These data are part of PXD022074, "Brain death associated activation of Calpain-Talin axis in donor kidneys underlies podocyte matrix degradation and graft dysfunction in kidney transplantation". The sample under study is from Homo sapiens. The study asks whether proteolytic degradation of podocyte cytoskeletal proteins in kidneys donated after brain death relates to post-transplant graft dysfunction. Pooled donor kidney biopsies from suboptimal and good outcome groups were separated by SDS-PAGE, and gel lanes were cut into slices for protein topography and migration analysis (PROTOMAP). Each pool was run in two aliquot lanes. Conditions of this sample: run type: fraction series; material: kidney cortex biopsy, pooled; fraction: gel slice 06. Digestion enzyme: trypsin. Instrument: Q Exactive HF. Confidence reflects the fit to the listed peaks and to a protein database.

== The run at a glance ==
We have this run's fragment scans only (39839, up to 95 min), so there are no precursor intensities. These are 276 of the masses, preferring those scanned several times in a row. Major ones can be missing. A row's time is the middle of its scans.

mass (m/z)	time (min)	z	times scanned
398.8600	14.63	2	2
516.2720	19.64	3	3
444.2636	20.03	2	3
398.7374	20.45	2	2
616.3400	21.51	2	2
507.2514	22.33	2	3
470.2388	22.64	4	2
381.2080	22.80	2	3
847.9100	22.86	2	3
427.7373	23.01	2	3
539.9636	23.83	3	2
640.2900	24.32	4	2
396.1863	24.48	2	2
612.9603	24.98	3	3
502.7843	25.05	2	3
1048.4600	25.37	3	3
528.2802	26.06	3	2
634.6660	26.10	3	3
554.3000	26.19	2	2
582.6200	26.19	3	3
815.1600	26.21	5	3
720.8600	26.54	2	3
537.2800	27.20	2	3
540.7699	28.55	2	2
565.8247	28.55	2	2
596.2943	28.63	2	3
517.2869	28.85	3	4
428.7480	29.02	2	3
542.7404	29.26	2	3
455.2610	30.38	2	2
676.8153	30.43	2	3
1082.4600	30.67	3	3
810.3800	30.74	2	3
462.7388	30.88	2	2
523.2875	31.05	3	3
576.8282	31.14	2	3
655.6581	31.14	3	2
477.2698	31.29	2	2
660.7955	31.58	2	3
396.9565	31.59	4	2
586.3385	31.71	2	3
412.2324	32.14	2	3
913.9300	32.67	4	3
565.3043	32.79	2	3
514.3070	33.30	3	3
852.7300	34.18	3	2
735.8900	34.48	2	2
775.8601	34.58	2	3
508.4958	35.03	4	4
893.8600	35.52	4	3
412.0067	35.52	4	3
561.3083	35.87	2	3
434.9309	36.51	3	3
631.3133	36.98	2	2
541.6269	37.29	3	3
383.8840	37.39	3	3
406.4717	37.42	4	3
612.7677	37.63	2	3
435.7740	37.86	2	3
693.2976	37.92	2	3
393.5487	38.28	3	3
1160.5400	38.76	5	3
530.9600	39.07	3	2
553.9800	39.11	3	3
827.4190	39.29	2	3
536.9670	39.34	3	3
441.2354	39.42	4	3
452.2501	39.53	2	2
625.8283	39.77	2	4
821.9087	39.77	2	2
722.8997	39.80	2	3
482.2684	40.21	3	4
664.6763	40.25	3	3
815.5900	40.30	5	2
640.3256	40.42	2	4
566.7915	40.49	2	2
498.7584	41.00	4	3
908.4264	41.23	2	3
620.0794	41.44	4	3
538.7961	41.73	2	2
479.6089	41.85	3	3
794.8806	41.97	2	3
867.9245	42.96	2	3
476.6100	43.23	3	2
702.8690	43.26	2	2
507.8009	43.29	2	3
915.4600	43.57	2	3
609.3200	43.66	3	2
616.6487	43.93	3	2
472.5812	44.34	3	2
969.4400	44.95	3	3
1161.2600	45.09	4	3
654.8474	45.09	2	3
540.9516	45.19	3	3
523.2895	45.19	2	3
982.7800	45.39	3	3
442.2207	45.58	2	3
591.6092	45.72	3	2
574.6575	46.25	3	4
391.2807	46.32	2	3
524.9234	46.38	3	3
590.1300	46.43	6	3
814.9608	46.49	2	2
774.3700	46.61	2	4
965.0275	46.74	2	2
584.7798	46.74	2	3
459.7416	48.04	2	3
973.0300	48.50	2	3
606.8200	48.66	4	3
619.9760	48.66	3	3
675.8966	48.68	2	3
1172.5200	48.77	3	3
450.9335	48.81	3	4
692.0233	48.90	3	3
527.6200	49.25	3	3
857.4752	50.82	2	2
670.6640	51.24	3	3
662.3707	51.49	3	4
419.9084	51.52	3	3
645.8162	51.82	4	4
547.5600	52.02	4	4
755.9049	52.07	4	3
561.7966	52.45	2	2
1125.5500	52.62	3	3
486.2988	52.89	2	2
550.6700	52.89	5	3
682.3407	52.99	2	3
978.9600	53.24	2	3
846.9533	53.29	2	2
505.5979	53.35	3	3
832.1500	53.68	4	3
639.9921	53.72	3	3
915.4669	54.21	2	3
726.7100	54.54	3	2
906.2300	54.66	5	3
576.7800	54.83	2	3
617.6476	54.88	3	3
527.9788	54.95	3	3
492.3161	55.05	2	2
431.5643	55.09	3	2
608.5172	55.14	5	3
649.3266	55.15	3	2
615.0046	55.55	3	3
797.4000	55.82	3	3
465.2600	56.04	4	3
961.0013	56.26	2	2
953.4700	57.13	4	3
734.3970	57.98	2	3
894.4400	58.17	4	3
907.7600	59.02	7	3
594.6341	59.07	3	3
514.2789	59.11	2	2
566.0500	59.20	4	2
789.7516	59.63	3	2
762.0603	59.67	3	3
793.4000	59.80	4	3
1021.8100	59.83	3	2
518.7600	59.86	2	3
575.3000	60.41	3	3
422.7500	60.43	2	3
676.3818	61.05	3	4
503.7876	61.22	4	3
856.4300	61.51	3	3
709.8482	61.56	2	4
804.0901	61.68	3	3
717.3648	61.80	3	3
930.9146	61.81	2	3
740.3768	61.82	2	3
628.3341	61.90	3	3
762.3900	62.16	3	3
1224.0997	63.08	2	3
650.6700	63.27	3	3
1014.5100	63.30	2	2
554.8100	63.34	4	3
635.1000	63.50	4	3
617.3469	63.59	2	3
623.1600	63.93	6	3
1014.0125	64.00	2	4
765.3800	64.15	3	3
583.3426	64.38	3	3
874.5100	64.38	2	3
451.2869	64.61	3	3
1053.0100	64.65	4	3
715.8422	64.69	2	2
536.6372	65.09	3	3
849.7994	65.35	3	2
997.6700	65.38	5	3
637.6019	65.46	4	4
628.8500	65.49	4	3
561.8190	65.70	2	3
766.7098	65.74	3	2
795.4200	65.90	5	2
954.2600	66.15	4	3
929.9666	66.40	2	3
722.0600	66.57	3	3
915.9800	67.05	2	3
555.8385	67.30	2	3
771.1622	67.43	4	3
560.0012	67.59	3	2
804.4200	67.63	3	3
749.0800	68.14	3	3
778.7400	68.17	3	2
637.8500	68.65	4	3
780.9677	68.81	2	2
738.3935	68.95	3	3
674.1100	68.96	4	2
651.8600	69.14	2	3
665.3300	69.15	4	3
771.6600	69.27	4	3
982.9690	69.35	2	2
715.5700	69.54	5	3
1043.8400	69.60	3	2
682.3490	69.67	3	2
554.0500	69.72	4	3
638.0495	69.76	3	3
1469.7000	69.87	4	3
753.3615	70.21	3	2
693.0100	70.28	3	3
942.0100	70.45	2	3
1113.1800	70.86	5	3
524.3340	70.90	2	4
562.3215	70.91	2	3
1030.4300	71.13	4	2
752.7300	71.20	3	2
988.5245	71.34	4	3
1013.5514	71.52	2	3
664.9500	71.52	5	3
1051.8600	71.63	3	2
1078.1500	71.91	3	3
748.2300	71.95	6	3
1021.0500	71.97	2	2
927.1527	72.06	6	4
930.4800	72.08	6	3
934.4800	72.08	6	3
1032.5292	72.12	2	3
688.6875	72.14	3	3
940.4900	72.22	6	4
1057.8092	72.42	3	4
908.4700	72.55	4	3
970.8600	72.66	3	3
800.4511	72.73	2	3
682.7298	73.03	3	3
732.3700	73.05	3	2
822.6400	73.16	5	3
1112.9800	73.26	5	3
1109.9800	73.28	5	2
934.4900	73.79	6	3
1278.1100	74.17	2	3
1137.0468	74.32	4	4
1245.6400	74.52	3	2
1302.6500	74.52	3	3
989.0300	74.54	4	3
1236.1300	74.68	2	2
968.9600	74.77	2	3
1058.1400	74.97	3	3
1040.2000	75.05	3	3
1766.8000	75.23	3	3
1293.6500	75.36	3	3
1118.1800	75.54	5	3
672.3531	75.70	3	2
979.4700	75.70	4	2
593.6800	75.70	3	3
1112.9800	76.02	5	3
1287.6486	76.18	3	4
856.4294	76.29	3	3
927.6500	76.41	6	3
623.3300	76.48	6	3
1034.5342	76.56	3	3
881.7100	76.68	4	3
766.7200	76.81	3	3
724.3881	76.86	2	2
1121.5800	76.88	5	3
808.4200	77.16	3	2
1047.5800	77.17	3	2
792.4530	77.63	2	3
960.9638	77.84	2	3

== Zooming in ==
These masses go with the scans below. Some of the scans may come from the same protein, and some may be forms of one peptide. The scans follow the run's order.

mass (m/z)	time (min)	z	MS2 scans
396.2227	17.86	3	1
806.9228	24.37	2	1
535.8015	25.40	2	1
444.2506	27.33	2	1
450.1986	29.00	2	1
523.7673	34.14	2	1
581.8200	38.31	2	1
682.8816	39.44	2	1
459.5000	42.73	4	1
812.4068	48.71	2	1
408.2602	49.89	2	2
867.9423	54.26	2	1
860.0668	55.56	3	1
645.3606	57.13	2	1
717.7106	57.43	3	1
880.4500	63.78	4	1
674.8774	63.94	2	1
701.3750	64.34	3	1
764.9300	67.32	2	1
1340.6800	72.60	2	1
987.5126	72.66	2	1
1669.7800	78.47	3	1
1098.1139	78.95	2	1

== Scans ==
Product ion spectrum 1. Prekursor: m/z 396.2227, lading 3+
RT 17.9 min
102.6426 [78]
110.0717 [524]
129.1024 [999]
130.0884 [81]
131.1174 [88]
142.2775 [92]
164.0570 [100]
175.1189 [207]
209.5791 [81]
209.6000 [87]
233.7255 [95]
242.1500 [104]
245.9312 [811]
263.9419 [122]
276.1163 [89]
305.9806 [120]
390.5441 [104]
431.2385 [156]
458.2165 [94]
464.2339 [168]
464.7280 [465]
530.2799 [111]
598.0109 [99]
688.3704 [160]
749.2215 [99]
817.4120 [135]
Match: KLQEKEQQR (confidence 99%)
From: Misshapen-like kinase 1 (MINK1, Q8N4C8)
Peak annotations: 464.73 y7-NH3++, 175.12 y1, 464.23 y7-H2O++, 688.37 y5, 431.24 y3, 817.41 y6, 390.54 precursor-NH3+++

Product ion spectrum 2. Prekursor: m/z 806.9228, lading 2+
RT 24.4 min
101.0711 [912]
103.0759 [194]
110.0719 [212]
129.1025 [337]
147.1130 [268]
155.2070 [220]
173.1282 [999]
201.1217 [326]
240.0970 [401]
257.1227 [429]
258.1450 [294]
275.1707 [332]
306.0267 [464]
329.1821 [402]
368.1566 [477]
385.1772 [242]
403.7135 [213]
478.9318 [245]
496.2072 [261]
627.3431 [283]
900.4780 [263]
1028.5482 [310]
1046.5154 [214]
Match: SLQQQQQQQQLQK (confidence 99%)
From: Misshapen-like kinase 1 (MINK1, Q8N4C8)
Peak annotations: 173.13 a2, 101.07 Imm-Q, 257.12 int. QQ, 329.18 b3, 129.10 y1-H2O, 275.17 y2, 201.12 b2, 1028.55 y8, 258.15 y2-NH3, 627.34 y5-NH3, 147.11 y1, 900.48 y7

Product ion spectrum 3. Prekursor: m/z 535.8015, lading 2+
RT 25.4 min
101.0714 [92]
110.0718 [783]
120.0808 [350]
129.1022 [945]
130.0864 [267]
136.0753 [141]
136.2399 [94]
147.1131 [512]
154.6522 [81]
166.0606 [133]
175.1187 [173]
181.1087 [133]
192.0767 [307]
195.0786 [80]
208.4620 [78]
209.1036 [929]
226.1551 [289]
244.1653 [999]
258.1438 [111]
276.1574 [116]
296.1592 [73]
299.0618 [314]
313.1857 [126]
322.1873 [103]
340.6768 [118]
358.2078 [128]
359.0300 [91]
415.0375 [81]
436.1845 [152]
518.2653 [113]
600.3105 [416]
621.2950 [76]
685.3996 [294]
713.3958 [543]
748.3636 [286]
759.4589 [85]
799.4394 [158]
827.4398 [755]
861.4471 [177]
Match: NRDTLINPK (confidence 98%)
From: Transient receptor potential cation channel subfamily M member 4 (TRPM4, Q8TD43)
Peak annotations: 244.17 y2, 129.10 y1-H2O, 827.44 b7, 713.40 b6, 147.11 y1, 600.31 b5, 685.40 a6, 226.16 y2-H2O, 130.09 y1-NH3, 799.44 a7, 358.21 y3

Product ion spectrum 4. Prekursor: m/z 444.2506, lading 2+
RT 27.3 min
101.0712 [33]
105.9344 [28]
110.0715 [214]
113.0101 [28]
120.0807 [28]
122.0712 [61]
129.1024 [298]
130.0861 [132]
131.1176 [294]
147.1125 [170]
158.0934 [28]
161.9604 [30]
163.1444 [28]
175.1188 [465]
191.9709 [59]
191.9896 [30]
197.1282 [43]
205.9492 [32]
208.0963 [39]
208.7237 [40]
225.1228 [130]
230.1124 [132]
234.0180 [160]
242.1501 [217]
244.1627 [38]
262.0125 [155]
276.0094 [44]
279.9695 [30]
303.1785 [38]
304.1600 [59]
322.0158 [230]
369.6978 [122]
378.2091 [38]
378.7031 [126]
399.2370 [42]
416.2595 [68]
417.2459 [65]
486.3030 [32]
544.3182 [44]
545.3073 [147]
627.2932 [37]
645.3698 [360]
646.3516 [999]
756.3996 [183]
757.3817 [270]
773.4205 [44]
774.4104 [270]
Match: LQTQLER (confidence 99%)
From: Protein Daple (CCDC88C, Q9P219)
Peak annotations: 646.35 y5, 175.12 y1, 774.41 y6, 757.38 y6-NH3, 242.15 b2, 756.40 y6-H2O, 545.31 y4, 230.11 int. QT, 225.12 b2-NH3, 378.70 y6-H2O++, 417.25 y3, 304.16 y2, 399.24 y3-H2O, 101.07 Imm-Q, 158.09 y1-NH3

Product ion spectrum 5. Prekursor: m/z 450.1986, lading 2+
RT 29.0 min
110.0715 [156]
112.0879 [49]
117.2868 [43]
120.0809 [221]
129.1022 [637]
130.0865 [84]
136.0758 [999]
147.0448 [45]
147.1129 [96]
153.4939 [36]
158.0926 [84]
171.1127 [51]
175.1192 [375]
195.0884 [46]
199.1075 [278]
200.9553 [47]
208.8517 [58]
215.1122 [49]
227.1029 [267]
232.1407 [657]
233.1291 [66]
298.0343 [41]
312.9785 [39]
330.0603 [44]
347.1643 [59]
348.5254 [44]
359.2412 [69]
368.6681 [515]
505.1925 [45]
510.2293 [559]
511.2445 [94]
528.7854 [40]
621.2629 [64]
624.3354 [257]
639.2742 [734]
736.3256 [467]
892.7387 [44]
Match: YPEYDGR (confidence 99%)
From: Tripeptidyl-peptidase 2 (TPP2, P29144)
Peak annotations: 136.08 Imm-Y, 639.27 y5, 232.14 y2, 510.23 y4, 368.67 y6++, 736.33 y6, 175.12 y1, 199.11 int. PE-CO, 227.10 int. PE, 158.09 y1-NH3, 233.13 a2, 621.26 y5-H2O, 347.16 y3, 215.11 y2-NH3, 112.09 Imm-R-NH3, 505.19 int. PEYD

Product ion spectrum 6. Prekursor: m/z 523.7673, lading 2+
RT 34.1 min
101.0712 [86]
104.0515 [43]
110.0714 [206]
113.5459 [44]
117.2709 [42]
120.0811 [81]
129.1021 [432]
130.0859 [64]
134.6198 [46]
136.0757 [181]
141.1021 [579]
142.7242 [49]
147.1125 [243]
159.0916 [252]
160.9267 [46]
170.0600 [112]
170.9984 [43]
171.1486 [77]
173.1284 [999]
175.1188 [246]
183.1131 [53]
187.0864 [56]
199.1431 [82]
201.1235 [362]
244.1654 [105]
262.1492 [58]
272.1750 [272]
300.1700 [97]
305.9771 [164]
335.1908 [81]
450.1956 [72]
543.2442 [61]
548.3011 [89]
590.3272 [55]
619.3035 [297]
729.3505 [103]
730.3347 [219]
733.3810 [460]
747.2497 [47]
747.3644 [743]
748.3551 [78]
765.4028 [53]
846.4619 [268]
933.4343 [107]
Match: IWQEEVSR (confidence 99%)
From: WASH complex subunit 5 (WASHC5, Q12768)
Peak annotations: 747.36 y6, 619.30 y5, 272.18 a2, 159.09 Imm-W, 175.12 y1, 730.33 y6-NH3, 933.43 y7, 729.35 y6-H2O, 300.17 b2, 101.07 Imm-Q, 262.15 y2

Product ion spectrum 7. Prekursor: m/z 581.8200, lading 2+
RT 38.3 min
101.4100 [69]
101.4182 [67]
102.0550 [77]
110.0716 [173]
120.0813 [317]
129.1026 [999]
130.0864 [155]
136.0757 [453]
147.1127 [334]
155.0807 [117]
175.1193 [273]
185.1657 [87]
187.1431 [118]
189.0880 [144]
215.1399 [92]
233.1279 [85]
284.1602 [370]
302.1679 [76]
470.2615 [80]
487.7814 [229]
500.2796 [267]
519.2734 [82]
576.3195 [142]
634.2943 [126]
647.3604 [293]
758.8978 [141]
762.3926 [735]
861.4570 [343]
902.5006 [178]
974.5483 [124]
Match: STLVDALC[Carbamidomethyl]RK (confidence 90%)
From: Tripeptidyl-peptidase 2 (TPP2, P29144)
Peak annotations: 129.10 y1-H2O, 762.39 y6, 284.16 b3-H2O, 861.46 y7, 147.11 y1, 647.36 y5, 487.78 y8++, 130.09 y1-NH3, 189.09 b2, 576.32 y4, 974.55 y8, 187.14 int. TL-CO, 215.14 int. TL, 302.17 b3

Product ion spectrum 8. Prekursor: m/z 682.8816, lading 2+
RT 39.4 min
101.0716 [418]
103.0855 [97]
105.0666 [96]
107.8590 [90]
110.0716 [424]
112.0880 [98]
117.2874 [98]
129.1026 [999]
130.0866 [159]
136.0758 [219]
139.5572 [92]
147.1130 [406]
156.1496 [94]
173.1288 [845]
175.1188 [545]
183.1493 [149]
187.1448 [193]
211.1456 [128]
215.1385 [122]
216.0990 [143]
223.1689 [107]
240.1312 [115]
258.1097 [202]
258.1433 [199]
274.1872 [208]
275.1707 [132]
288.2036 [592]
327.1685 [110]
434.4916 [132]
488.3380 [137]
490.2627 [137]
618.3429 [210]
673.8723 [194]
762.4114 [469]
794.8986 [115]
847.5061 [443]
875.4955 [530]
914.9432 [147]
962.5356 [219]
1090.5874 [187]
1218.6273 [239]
Match: LRLESYISQQK (confidence 99%)
From: Transient receptor potential cation channel subfamily M member 4 (TRPM4, Q8TD43)
Peak annotations: 129.10 y1-H2O, 875.50 b7, 762.41 b6, 847.51 a7, 101.07 Imm-Q, 147.11 y1, 1218.63 b10, 962.54 b8, 136.08 Imm-Y, 258.14 y2-NH3, 673.87 precursor-H2O++, 1090.59 b9, 130.09 y1-NH3, 490.26 y4, 275.17 y2, 112.09 Imm-R-NH3

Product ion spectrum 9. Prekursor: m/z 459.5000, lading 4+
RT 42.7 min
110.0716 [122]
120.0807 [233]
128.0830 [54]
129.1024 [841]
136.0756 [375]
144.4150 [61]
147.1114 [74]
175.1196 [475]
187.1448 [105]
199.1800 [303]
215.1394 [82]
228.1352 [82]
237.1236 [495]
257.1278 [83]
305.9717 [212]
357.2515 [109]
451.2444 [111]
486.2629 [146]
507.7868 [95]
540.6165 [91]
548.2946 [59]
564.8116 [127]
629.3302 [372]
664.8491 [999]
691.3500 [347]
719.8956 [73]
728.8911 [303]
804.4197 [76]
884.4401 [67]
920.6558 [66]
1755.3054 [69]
Match: ITYKAENLGEVLRGDR picked at isotope +1 (confidence 99%)
From: Transmembrane 9 superfamily member 4 (TM9SF4, Q92544)
Peak annotations: 664.85 y12++, 175.12 y1, 136.08 Imm-Y, 629.33 y11++, 728.89 y13++, 486.26 y13+++, 564.81 y10++, 451.24 y8++, 187.14 a2, 507.79 y9++, 540.62 y14+++, 215.14 b2, 228.14 int. NL, 719.90 y13-H2O++

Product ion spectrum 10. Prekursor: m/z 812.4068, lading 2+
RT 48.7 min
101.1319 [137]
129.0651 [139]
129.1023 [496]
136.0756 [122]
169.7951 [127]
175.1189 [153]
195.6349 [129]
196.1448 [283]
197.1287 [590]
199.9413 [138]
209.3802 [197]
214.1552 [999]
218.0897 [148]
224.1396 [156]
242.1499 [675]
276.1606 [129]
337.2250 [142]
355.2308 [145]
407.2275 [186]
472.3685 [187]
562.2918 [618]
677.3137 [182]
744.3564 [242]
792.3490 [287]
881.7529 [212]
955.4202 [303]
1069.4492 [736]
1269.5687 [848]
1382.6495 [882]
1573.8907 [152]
Match: QILSLNYDDSTAAGR (confidence 99%)
From: WASH complex subunit 5 (WASHC5, Q12768)
Peak annotations: 214.16 a2, 1382.65 y13, 1269.57 y12, 1069.45 y10, 242.15 b2, 562.29 y6, 955.42 y9, 792.35 y8, 677.31 y7, 224.14 b2-H2O, 175.12 y1, 355.23 b3, 337.23 b3-H2O, 129.07 int. AG, 136.08 Imm-Y

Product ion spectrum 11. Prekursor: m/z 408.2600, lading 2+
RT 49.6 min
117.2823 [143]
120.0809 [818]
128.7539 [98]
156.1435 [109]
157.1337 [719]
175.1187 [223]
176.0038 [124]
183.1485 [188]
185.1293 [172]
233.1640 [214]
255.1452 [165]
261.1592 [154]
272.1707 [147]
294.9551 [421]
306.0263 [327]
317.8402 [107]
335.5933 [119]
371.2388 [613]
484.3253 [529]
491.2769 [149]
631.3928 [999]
Match: ALFIVPR (confidence 95%)
From: Regulator of nonsense transcripts 2 (UPF2, Q9HAU5)
Peak annotations: 631.39 y5, 120.08 Imm-F, 157.13 a2, 371.24 y3, 484.33 y4, 175.12 y1, 233.16 int. LF-CO, 185.13 b2, 255.15 y2-NH3, 261.16 int. LF, 272.17 y2

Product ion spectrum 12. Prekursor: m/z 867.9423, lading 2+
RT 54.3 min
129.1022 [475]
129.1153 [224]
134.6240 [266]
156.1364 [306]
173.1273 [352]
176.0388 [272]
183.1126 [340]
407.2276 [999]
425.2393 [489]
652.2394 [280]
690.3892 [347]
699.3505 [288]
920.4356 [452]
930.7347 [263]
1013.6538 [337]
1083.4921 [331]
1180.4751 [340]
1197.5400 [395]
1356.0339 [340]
Match: [Gln->pyro-Glu]-QILSLNYDDSTAAGRK (confidence 90%)
From: WASH complex subunit 5 (WASHC5, Q12768)
Peak annotations: 407.23 b4-H2O, 425.24 b4, 129.10 y1-H2O, 920.44 y9, 1197.54 y11, 690.39 y7, 1083.49 y10

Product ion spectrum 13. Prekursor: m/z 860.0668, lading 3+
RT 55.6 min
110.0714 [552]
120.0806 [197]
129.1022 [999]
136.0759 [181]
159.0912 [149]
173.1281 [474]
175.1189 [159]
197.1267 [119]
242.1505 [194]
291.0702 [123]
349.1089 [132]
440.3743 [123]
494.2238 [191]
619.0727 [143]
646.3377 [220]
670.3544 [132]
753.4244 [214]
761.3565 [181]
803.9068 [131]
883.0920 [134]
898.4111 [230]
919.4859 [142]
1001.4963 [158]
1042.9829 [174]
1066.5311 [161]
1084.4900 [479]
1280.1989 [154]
Match: KYSDPGPVYDC[Carbamidomethyl]LVWHDGEVWR (confidence 90%)
From: Tripeptidyl-peptidase 2 (TPP2, P29144)
Peak annotations: 110.07 Imm-H, 1084.49 y8, 898.41 y7, 494.22 b4, 761.36 y6, 136.08 Imm-Y, 1042.98 y17++, 175.12 y1, 159.09 Imm-W, 197.13 int. PV

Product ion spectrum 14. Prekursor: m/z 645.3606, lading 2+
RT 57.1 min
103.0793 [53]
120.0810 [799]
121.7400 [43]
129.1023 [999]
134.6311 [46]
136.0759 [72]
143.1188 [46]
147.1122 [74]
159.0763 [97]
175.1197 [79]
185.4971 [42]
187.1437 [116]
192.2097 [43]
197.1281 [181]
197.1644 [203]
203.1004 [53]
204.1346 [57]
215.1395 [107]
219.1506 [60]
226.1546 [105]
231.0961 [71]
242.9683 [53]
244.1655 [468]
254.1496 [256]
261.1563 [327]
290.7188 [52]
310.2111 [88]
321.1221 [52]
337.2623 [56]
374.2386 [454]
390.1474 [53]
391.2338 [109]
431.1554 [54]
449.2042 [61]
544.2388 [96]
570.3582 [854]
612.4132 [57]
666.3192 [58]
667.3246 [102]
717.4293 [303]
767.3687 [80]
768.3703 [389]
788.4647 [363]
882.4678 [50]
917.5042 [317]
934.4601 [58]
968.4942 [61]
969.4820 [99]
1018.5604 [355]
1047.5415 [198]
Match: GTLTEAFPVLGGK (confidence 99%)
From: Tripeptidyl-peptidase 2 (TPP2, P29144)
Peak annotations: 129.10 y1-H2O, 570.36 y6, 120.08 Imm-F, 244.17 a3, 374.24 y4, 788.46 y8, 1018.56 y10, 261.16 y3, 917.50 y9, 717.43 y7, 254.15 b3-H2O, 197.13 int. PV, 187.14 int. TL-CO, 215.14 int. TL, 159.08 b2, 310.21 int. PVL, 147.11 y1, 231.10 int. TE, 449.20 int. TEAF, 204.13 y2, 203.10 int. TE-CO

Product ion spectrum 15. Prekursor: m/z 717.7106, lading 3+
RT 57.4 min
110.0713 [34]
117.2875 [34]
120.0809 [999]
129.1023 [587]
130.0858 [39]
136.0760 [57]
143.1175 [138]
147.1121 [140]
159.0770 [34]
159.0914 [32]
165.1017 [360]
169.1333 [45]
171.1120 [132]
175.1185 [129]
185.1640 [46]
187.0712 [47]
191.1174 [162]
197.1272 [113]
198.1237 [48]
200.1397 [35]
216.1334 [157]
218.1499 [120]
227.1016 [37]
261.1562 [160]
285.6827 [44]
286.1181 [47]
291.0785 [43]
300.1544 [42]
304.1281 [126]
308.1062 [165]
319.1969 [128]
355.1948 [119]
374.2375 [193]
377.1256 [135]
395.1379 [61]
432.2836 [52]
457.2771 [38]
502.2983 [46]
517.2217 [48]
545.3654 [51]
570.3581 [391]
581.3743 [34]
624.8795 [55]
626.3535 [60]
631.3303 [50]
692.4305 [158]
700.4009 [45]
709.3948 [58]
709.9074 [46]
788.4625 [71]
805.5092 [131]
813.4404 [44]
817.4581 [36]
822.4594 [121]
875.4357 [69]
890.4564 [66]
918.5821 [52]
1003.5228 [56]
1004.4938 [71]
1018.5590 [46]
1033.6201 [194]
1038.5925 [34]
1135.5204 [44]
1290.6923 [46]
Compared with scan 14, this peptide measures about 861.40 Da heavier. Recurring here: that scan's y1, y3, y4, y6, y8 and y10.
Match: FC[Carbamidomethyl]SLPEKGTLTEAFPVLGGK (confidence 99%)
From: Tripeptidyl-peptidase 2 (TPP2, P29144)
Peak annotations: 120.08 Imm-F, 129.10 y1-H2O, 570.36 y6, 374.24 y4, 308.11 b2, 261.16 y3, 147.11 y1, 377.13 b3-H2O, 822.46 y16++, 355.19 int. PEK, 788.46 y8, 395.14 b3, 709.39 y14++, 1018.56 y10, 700.40 y7-NH3, 813.44 y16-H2O++, 285.68 y6++, 130.09 y1-NH3, 457.28 int. FPVL

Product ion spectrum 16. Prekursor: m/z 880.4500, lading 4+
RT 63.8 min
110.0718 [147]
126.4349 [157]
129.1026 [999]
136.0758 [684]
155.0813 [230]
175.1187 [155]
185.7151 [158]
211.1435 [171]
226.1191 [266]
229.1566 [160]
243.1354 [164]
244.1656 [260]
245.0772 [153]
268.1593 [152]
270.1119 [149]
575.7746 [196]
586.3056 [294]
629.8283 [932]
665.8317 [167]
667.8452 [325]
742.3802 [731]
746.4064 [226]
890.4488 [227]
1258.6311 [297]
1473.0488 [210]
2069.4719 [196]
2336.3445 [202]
Match: YPEYDGRGVLIAVLDTGVDPGAPGMQVTTDGKPK picked at isotope +2 (confidence 60%)
From: Tripeptidyl-peptidase 2 (TPP2, P29144), if the peptide is right
Peak annotations: 129.10 y1-H2O, 629.83 y12++, 742.38 y15++, 136.08 Imm-Y, 667.85 b12++, 1258.63 y12, 226.12 int. PGA, 244.17 y2, 155.08 int. PG, 746.41 y7, 575.77 b10++

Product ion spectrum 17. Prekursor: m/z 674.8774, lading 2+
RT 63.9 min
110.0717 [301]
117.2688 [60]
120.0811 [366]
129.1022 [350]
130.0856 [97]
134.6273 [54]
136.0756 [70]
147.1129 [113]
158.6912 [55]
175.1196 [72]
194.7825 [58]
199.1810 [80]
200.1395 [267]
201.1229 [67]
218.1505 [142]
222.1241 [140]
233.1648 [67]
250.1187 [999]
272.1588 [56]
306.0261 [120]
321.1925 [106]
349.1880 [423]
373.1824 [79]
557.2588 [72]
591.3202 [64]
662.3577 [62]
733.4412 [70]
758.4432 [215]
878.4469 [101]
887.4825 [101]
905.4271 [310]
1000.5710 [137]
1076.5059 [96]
Match: PIIRSYNRMAK (confidence 25%); alternatively KESIDVKSISSR (confidence 20%)
Peak annotations for the leading candidate: 349.19 y3, 129.10 y1-H2O, 200.14 y2-H2O, 218.15 y2, 1000.57 b8, 147.11 y1, 130.09 y1-NH3, 136.08 Imm-Y, 201.12 y2-NH3

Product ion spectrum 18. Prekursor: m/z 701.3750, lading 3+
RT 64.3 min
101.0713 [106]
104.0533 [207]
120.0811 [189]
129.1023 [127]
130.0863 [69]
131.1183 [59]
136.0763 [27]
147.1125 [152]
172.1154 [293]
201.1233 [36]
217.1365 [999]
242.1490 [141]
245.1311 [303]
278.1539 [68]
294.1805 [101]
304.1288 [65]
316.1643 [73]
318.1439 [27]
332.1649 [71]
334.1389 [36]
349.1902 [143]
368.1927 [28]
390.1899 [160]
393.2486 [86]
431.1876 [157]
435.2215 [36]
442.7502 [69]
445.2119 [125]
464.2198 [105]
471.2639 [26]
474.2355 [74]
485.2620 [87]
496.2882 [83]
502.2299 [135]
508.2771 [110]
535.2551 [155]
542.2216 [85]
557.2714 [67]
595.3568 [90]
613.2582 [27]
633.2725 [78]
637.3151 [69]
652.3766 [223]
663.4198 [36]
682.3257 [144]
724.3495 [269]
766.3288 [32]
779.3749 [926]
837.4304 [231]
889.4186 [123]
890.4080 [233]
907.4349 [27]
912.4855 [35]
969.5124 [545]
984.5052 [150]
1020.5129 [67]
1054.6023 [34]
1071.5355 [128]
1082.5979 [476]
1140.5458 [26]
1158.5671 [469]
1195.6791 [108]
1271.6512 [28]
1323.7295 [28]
Match: KGPNVVGPYGLLQPFADAMK (confidence 99%)
From: NADH-ubiquinone oxidoreductase chain 1 (MT-ND1, P03886)
Peak annotations: 779.37 y7, 969.51 b10, 1082.60 b11, 890.41 y8-NH3, 652.38 b7, 104.05 Imm-M, 120.08 Imm-F, 390.19 y7++, 535.26 y5, 147.11 y1, 682.33 y6, 349.19 y3, 242.15 int. LQ, 502.23 int. PFADA, 129.10 y1-H2O, 445.21 y8-H2O++, 889.42 y8-H2O, 1195.68 b12, 101.07 Imm-Q, 464.22 y4, 595.36 b6, 485.26 b10++, 496.29 b5, 633.27 int. PFADAM, 316.16 int. PFA, 332.16 y3-NH3, 130.09 y1-NH3, 278.15 y2, 1020.51 y9, 334.14 int. FAD, 912.49 b9, 1054.60 a11, 368.19 int. GPNV, 1323.73 b13, 136.08 Imm-Y, 318.14 int. GPY, 907.43 y8
Likely interfering peptide: MLSSFLSEDVFK, 2+, precursor 701.85. Ions: 245.13 b2, 294.18 y2, 393.25 y3, 508.28 y4, 637.32 y5, 724.35 y6, 837.43 y7, 984.51 y8, 1071.54 y9, 1158.57 y10, 1271.65 y11

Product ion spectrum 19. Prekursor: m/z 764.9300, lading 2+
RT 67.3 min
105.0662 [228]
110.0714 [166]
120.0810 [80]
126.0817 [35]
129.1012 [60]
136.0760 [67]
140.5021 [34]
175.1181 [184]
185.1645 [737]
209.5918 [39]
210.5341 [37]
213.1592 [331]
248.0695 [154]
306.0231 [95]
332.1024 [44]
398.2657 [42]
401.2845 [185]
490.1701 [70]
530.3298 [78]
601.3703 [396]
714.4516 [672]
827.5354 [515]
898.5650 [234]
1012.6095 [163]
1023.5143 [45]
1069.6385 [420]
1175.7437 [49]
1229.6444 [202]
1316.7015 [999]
Match: IVSC[Carbamidomethyl]GNAIIAELLR (confidence 99%)
From: WASH complex subunit 5 (WASHC5, Q12768)
Peak annotations: 1316.70 y12, 185.16 a2, 714.45 y6, 827.54 y7, 1069.64 y10, 601.37 y5, 213.16 b2, 898.57 y8, 1229.64 y11, 401.28 y3, 175.12 y1, 1012.61 y9, 248.07 int. SC[Carbamidomethyl], 530.33 y4, 332.10 int. C[Carbamidomethyl]GN

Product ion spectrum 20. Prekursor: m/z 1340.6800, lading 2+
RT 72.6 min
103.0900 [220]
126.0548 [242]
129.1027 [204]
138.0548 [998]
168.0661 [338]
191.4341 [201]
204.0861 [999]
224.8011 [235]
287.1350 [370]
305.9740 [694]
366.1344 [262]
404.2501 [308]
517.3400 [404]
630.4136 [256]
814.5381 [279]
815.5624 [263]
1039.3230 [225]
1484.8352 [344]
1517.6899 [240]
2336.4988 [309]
Match: GTQLMNGTSMSSPNAC[Carbamidomethyl]GGIALILSGLK picked at isotope +2 (confidence 35%); alternatively GTQLMNGTSMSSPN[Deamidated]AC[Carbamidomethyl]GGIALILSGLK picked at isotope +1 (confidence 15%); alternatively GTQLMN[Deamidated]GTSMSSPNAC[Carbamidomethyl]GGIALILSGLK picked at isotope +1 (confidence 10%)
From: Tripeptidyl-peptidase 2 (TPP2, P29144), if the peptide is right
Peak annotations for the leading candidate: 287.14 b3, 404.25 y4, 814.54 y8, 630.41 y6, 129.10 y1-H2O

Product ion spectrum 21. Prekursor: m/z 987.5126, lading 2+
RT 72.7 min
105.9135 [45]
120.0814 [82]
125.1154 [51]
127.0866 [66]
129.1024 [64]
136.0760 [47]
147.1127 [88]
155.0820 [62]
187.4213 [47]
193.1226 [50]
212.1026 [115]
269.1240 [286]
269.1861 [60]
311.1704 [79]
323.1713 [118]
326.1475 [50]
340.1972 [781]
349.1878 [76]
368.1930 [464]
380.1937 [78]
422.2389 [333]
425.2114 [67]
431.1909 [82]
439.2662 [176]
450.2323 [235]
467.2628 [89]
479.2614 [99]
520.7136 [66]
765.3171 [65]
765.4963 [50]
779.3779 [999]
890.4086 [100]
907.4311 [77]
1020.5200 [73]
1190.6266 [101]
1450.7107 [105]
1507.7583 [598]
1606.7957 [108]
Against scan 18, this peptide measures about 128.09 Da lighter. The peaks in common include that scan's y1, y3, y7, y8 and y9. Moved by the same mass: scan 18's b5 to 368.19 (b4 here), b6 to 467.26 (b5 here).
Match: GPNVVGPYGLLQPFADAMK (confidence 99%)
From: NADH-ubiquinone oxidoreductase chain 1 (MT-ND1, P03886)
Peak annotations: 779.38 y7, 340.20 a4, 1507.76 y14, 368.19 b4, 269.12 b3, 450.23 b5-NH3, 439.27 a5, 212.10 int. PN, 1190.63 y11, 890.41 y8-NH3, 467.26 b5, 147.11 y1, 120.08 Imm-F, 431.19 int. PFAD, 311.17 int. PNV, 907.43 y8, 349.19 y3, 1020.52 y9, 127.09 a2, 129.10 y1-H2O, 155.08 b2, 136.08 Imm-Y

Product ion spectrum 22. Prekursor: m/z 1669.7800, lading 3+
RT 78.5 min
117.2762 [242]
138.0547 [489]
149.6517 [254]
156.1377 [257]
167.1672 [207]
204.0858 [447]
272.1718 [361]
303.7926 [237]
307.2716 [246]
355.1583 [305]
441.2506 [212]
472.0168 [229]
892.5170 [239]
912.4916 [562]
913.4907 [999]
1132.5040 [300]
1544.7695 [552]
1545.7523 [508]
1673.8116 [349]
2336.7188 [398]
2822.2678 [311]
Match: unknown

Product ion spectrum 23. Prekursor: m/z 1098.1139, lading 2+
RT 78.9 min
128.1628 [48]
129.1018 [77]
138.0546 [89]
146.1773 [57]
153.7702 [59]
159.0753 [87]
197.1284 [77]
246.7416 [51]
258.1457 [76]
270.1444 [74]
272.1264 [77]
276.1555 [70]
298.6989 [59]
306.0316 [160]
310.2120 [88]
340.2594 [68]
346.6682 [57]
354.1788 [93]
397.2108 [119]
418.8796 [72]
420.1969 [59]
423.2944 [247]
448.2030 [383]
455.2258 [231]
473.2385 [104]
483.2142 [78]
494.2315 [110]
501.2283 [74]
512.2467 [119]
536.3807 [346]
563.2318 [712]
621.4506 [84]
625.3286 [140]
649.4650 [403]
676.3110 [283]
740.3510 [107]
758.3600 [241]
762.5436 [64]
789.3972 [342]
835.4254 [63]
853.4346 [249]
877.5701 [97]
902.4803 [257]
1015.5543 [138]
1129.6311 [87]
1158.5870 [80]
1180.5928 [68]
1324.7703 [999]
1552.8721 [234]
Match: TGVGGTGIDIPVLLLLIDGDEK (confidence 99%)
From: Transient receptor potential cation channel subfamily M member 4 (TRPM4, Q8TD43)
Peak annotations: 1324.77 y12, 563.23 y5, 649.47 int. PVLLLL, 448.20 y4, 536.38 int. PVLLL, 789.40 y7, 676.31 y6, 902.48 y8, 853.43 b10-H2O, 423.29 int. IPVL, 758.36 b9, 1552.87 y14, 455.23 b6-H2O, 625.33 b8-H2O, 1015.55 y9, 512.25 b7-H2O, 740.35 b9-H2O, 473.24 b6, 354.18 b5-H2O, 310.21 int. IPV, 159.08 b2, 197.13 int. PV, 129.10 y1-H2O, 258.15 b3, 276.16 y2, 340.26 int. LLL

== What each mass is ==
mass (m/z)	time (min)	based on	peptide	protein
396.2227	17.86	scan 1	KLQEKEQQR	MINK1
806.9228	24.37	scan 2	SLQQQQQQQQLQK	MINK1
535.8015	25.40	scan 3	NRDTLINPK	TRPM4
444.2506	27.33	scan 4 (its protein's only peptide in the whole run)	LQTQLER	CCDC88C (rests on one peptide)
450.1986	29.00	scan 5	YPEYDGR	TPP2
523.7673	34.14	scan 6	IWQEEVSR	WASHC5
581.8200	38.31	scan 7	STLVDALC[Carbamidomethyl]RK	TPP2
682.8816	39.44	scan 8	LRLESYISQQK	TRPM4
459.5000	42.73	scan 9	ITYKAENLGEVLRGDR picked at isotope +1	TM9SF4
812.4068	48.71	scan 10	QILSLNYDDSTAAGR	WASHC5
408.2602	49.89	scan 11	ALFIVPR	UPF2
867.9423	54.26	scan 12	[Gln->pyro-Glu]-QILSLNYDDSTAAGRK	WASHC5
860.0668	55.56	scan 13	KYSDPGPVYDC[Carbamidomethyl]LVWHDGEVWR	TPP2
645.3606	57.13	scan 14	GTLTEAFPVLGGK	TPP2
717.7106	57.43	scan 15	FC[Carbamidomethyl]SLPEKGTLTEAFPVLGGK	TPP2
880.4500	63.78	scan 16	YPEYDGRGVLIAVLDTGVDPGAPGMQVTTDGKPK picked at isotope +2 (uncertain)	TPP2, if the peptide is right
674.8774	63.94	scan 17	PIIRSYNRMAK (only a guess)	-
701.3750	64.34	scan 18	KGPNVVGPYGLLQPFADAMK	MT-ND1
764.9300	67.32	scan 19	IVSC[Carbamidomethyl]GNAIIAELLR	WASHC5
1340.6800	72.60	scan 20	GTQLMNGTSMSSPNAC[Carbamidomethyl]GGIALILSGLK picked at isotope +2 (only a guess)	TPP2, if the peptide is right
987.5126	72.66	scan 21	GPNVVGPYGLLQPFADAMK	MT-ND1
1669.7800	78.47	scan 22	unlabelled	-
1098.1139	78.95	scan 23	TGVGGTGIDIPVLLLLIDGDEK	TRPM4

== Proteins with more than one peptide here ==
- Scans 1 and 2: 2 peptides of Misshapen-like kinase 1 (MINK1, Q8N4C8). These scans cover residues 420-428 and 478-490 of its 1332 residues.
- Scans 3, 8 and 23: 3 peptides of Transient receptor potential cation channel subfamily M member 4 (TRPM4, Q8TD43). These scans cover residues 196-204 and 251-283 of its 1214 residues.
- Scans 5, 7, 13, 14 and 15: 5 peptides of Tripeptidyl-peptidase 2 (TPP2, P29144). These scans cover residues 30-36, 187-207, 709-728 and 1118-1127 of its 1249 residues. Scans 16 and 20 may belong here too.
- Scans 6, 10, 12 and 19: 4 peptides of WASH complex subunit 5 (WASHC5, Q12768). These scans cover residues 18-31, 482-497 and 769-776 of its 1159 residues.
- Scans 18 and 21: 2 peptides of NADH-ubiquinone oxidoreductase chain 1 (MT-ND1, P03886). These scans cover residues 35-54 of its 318 residues.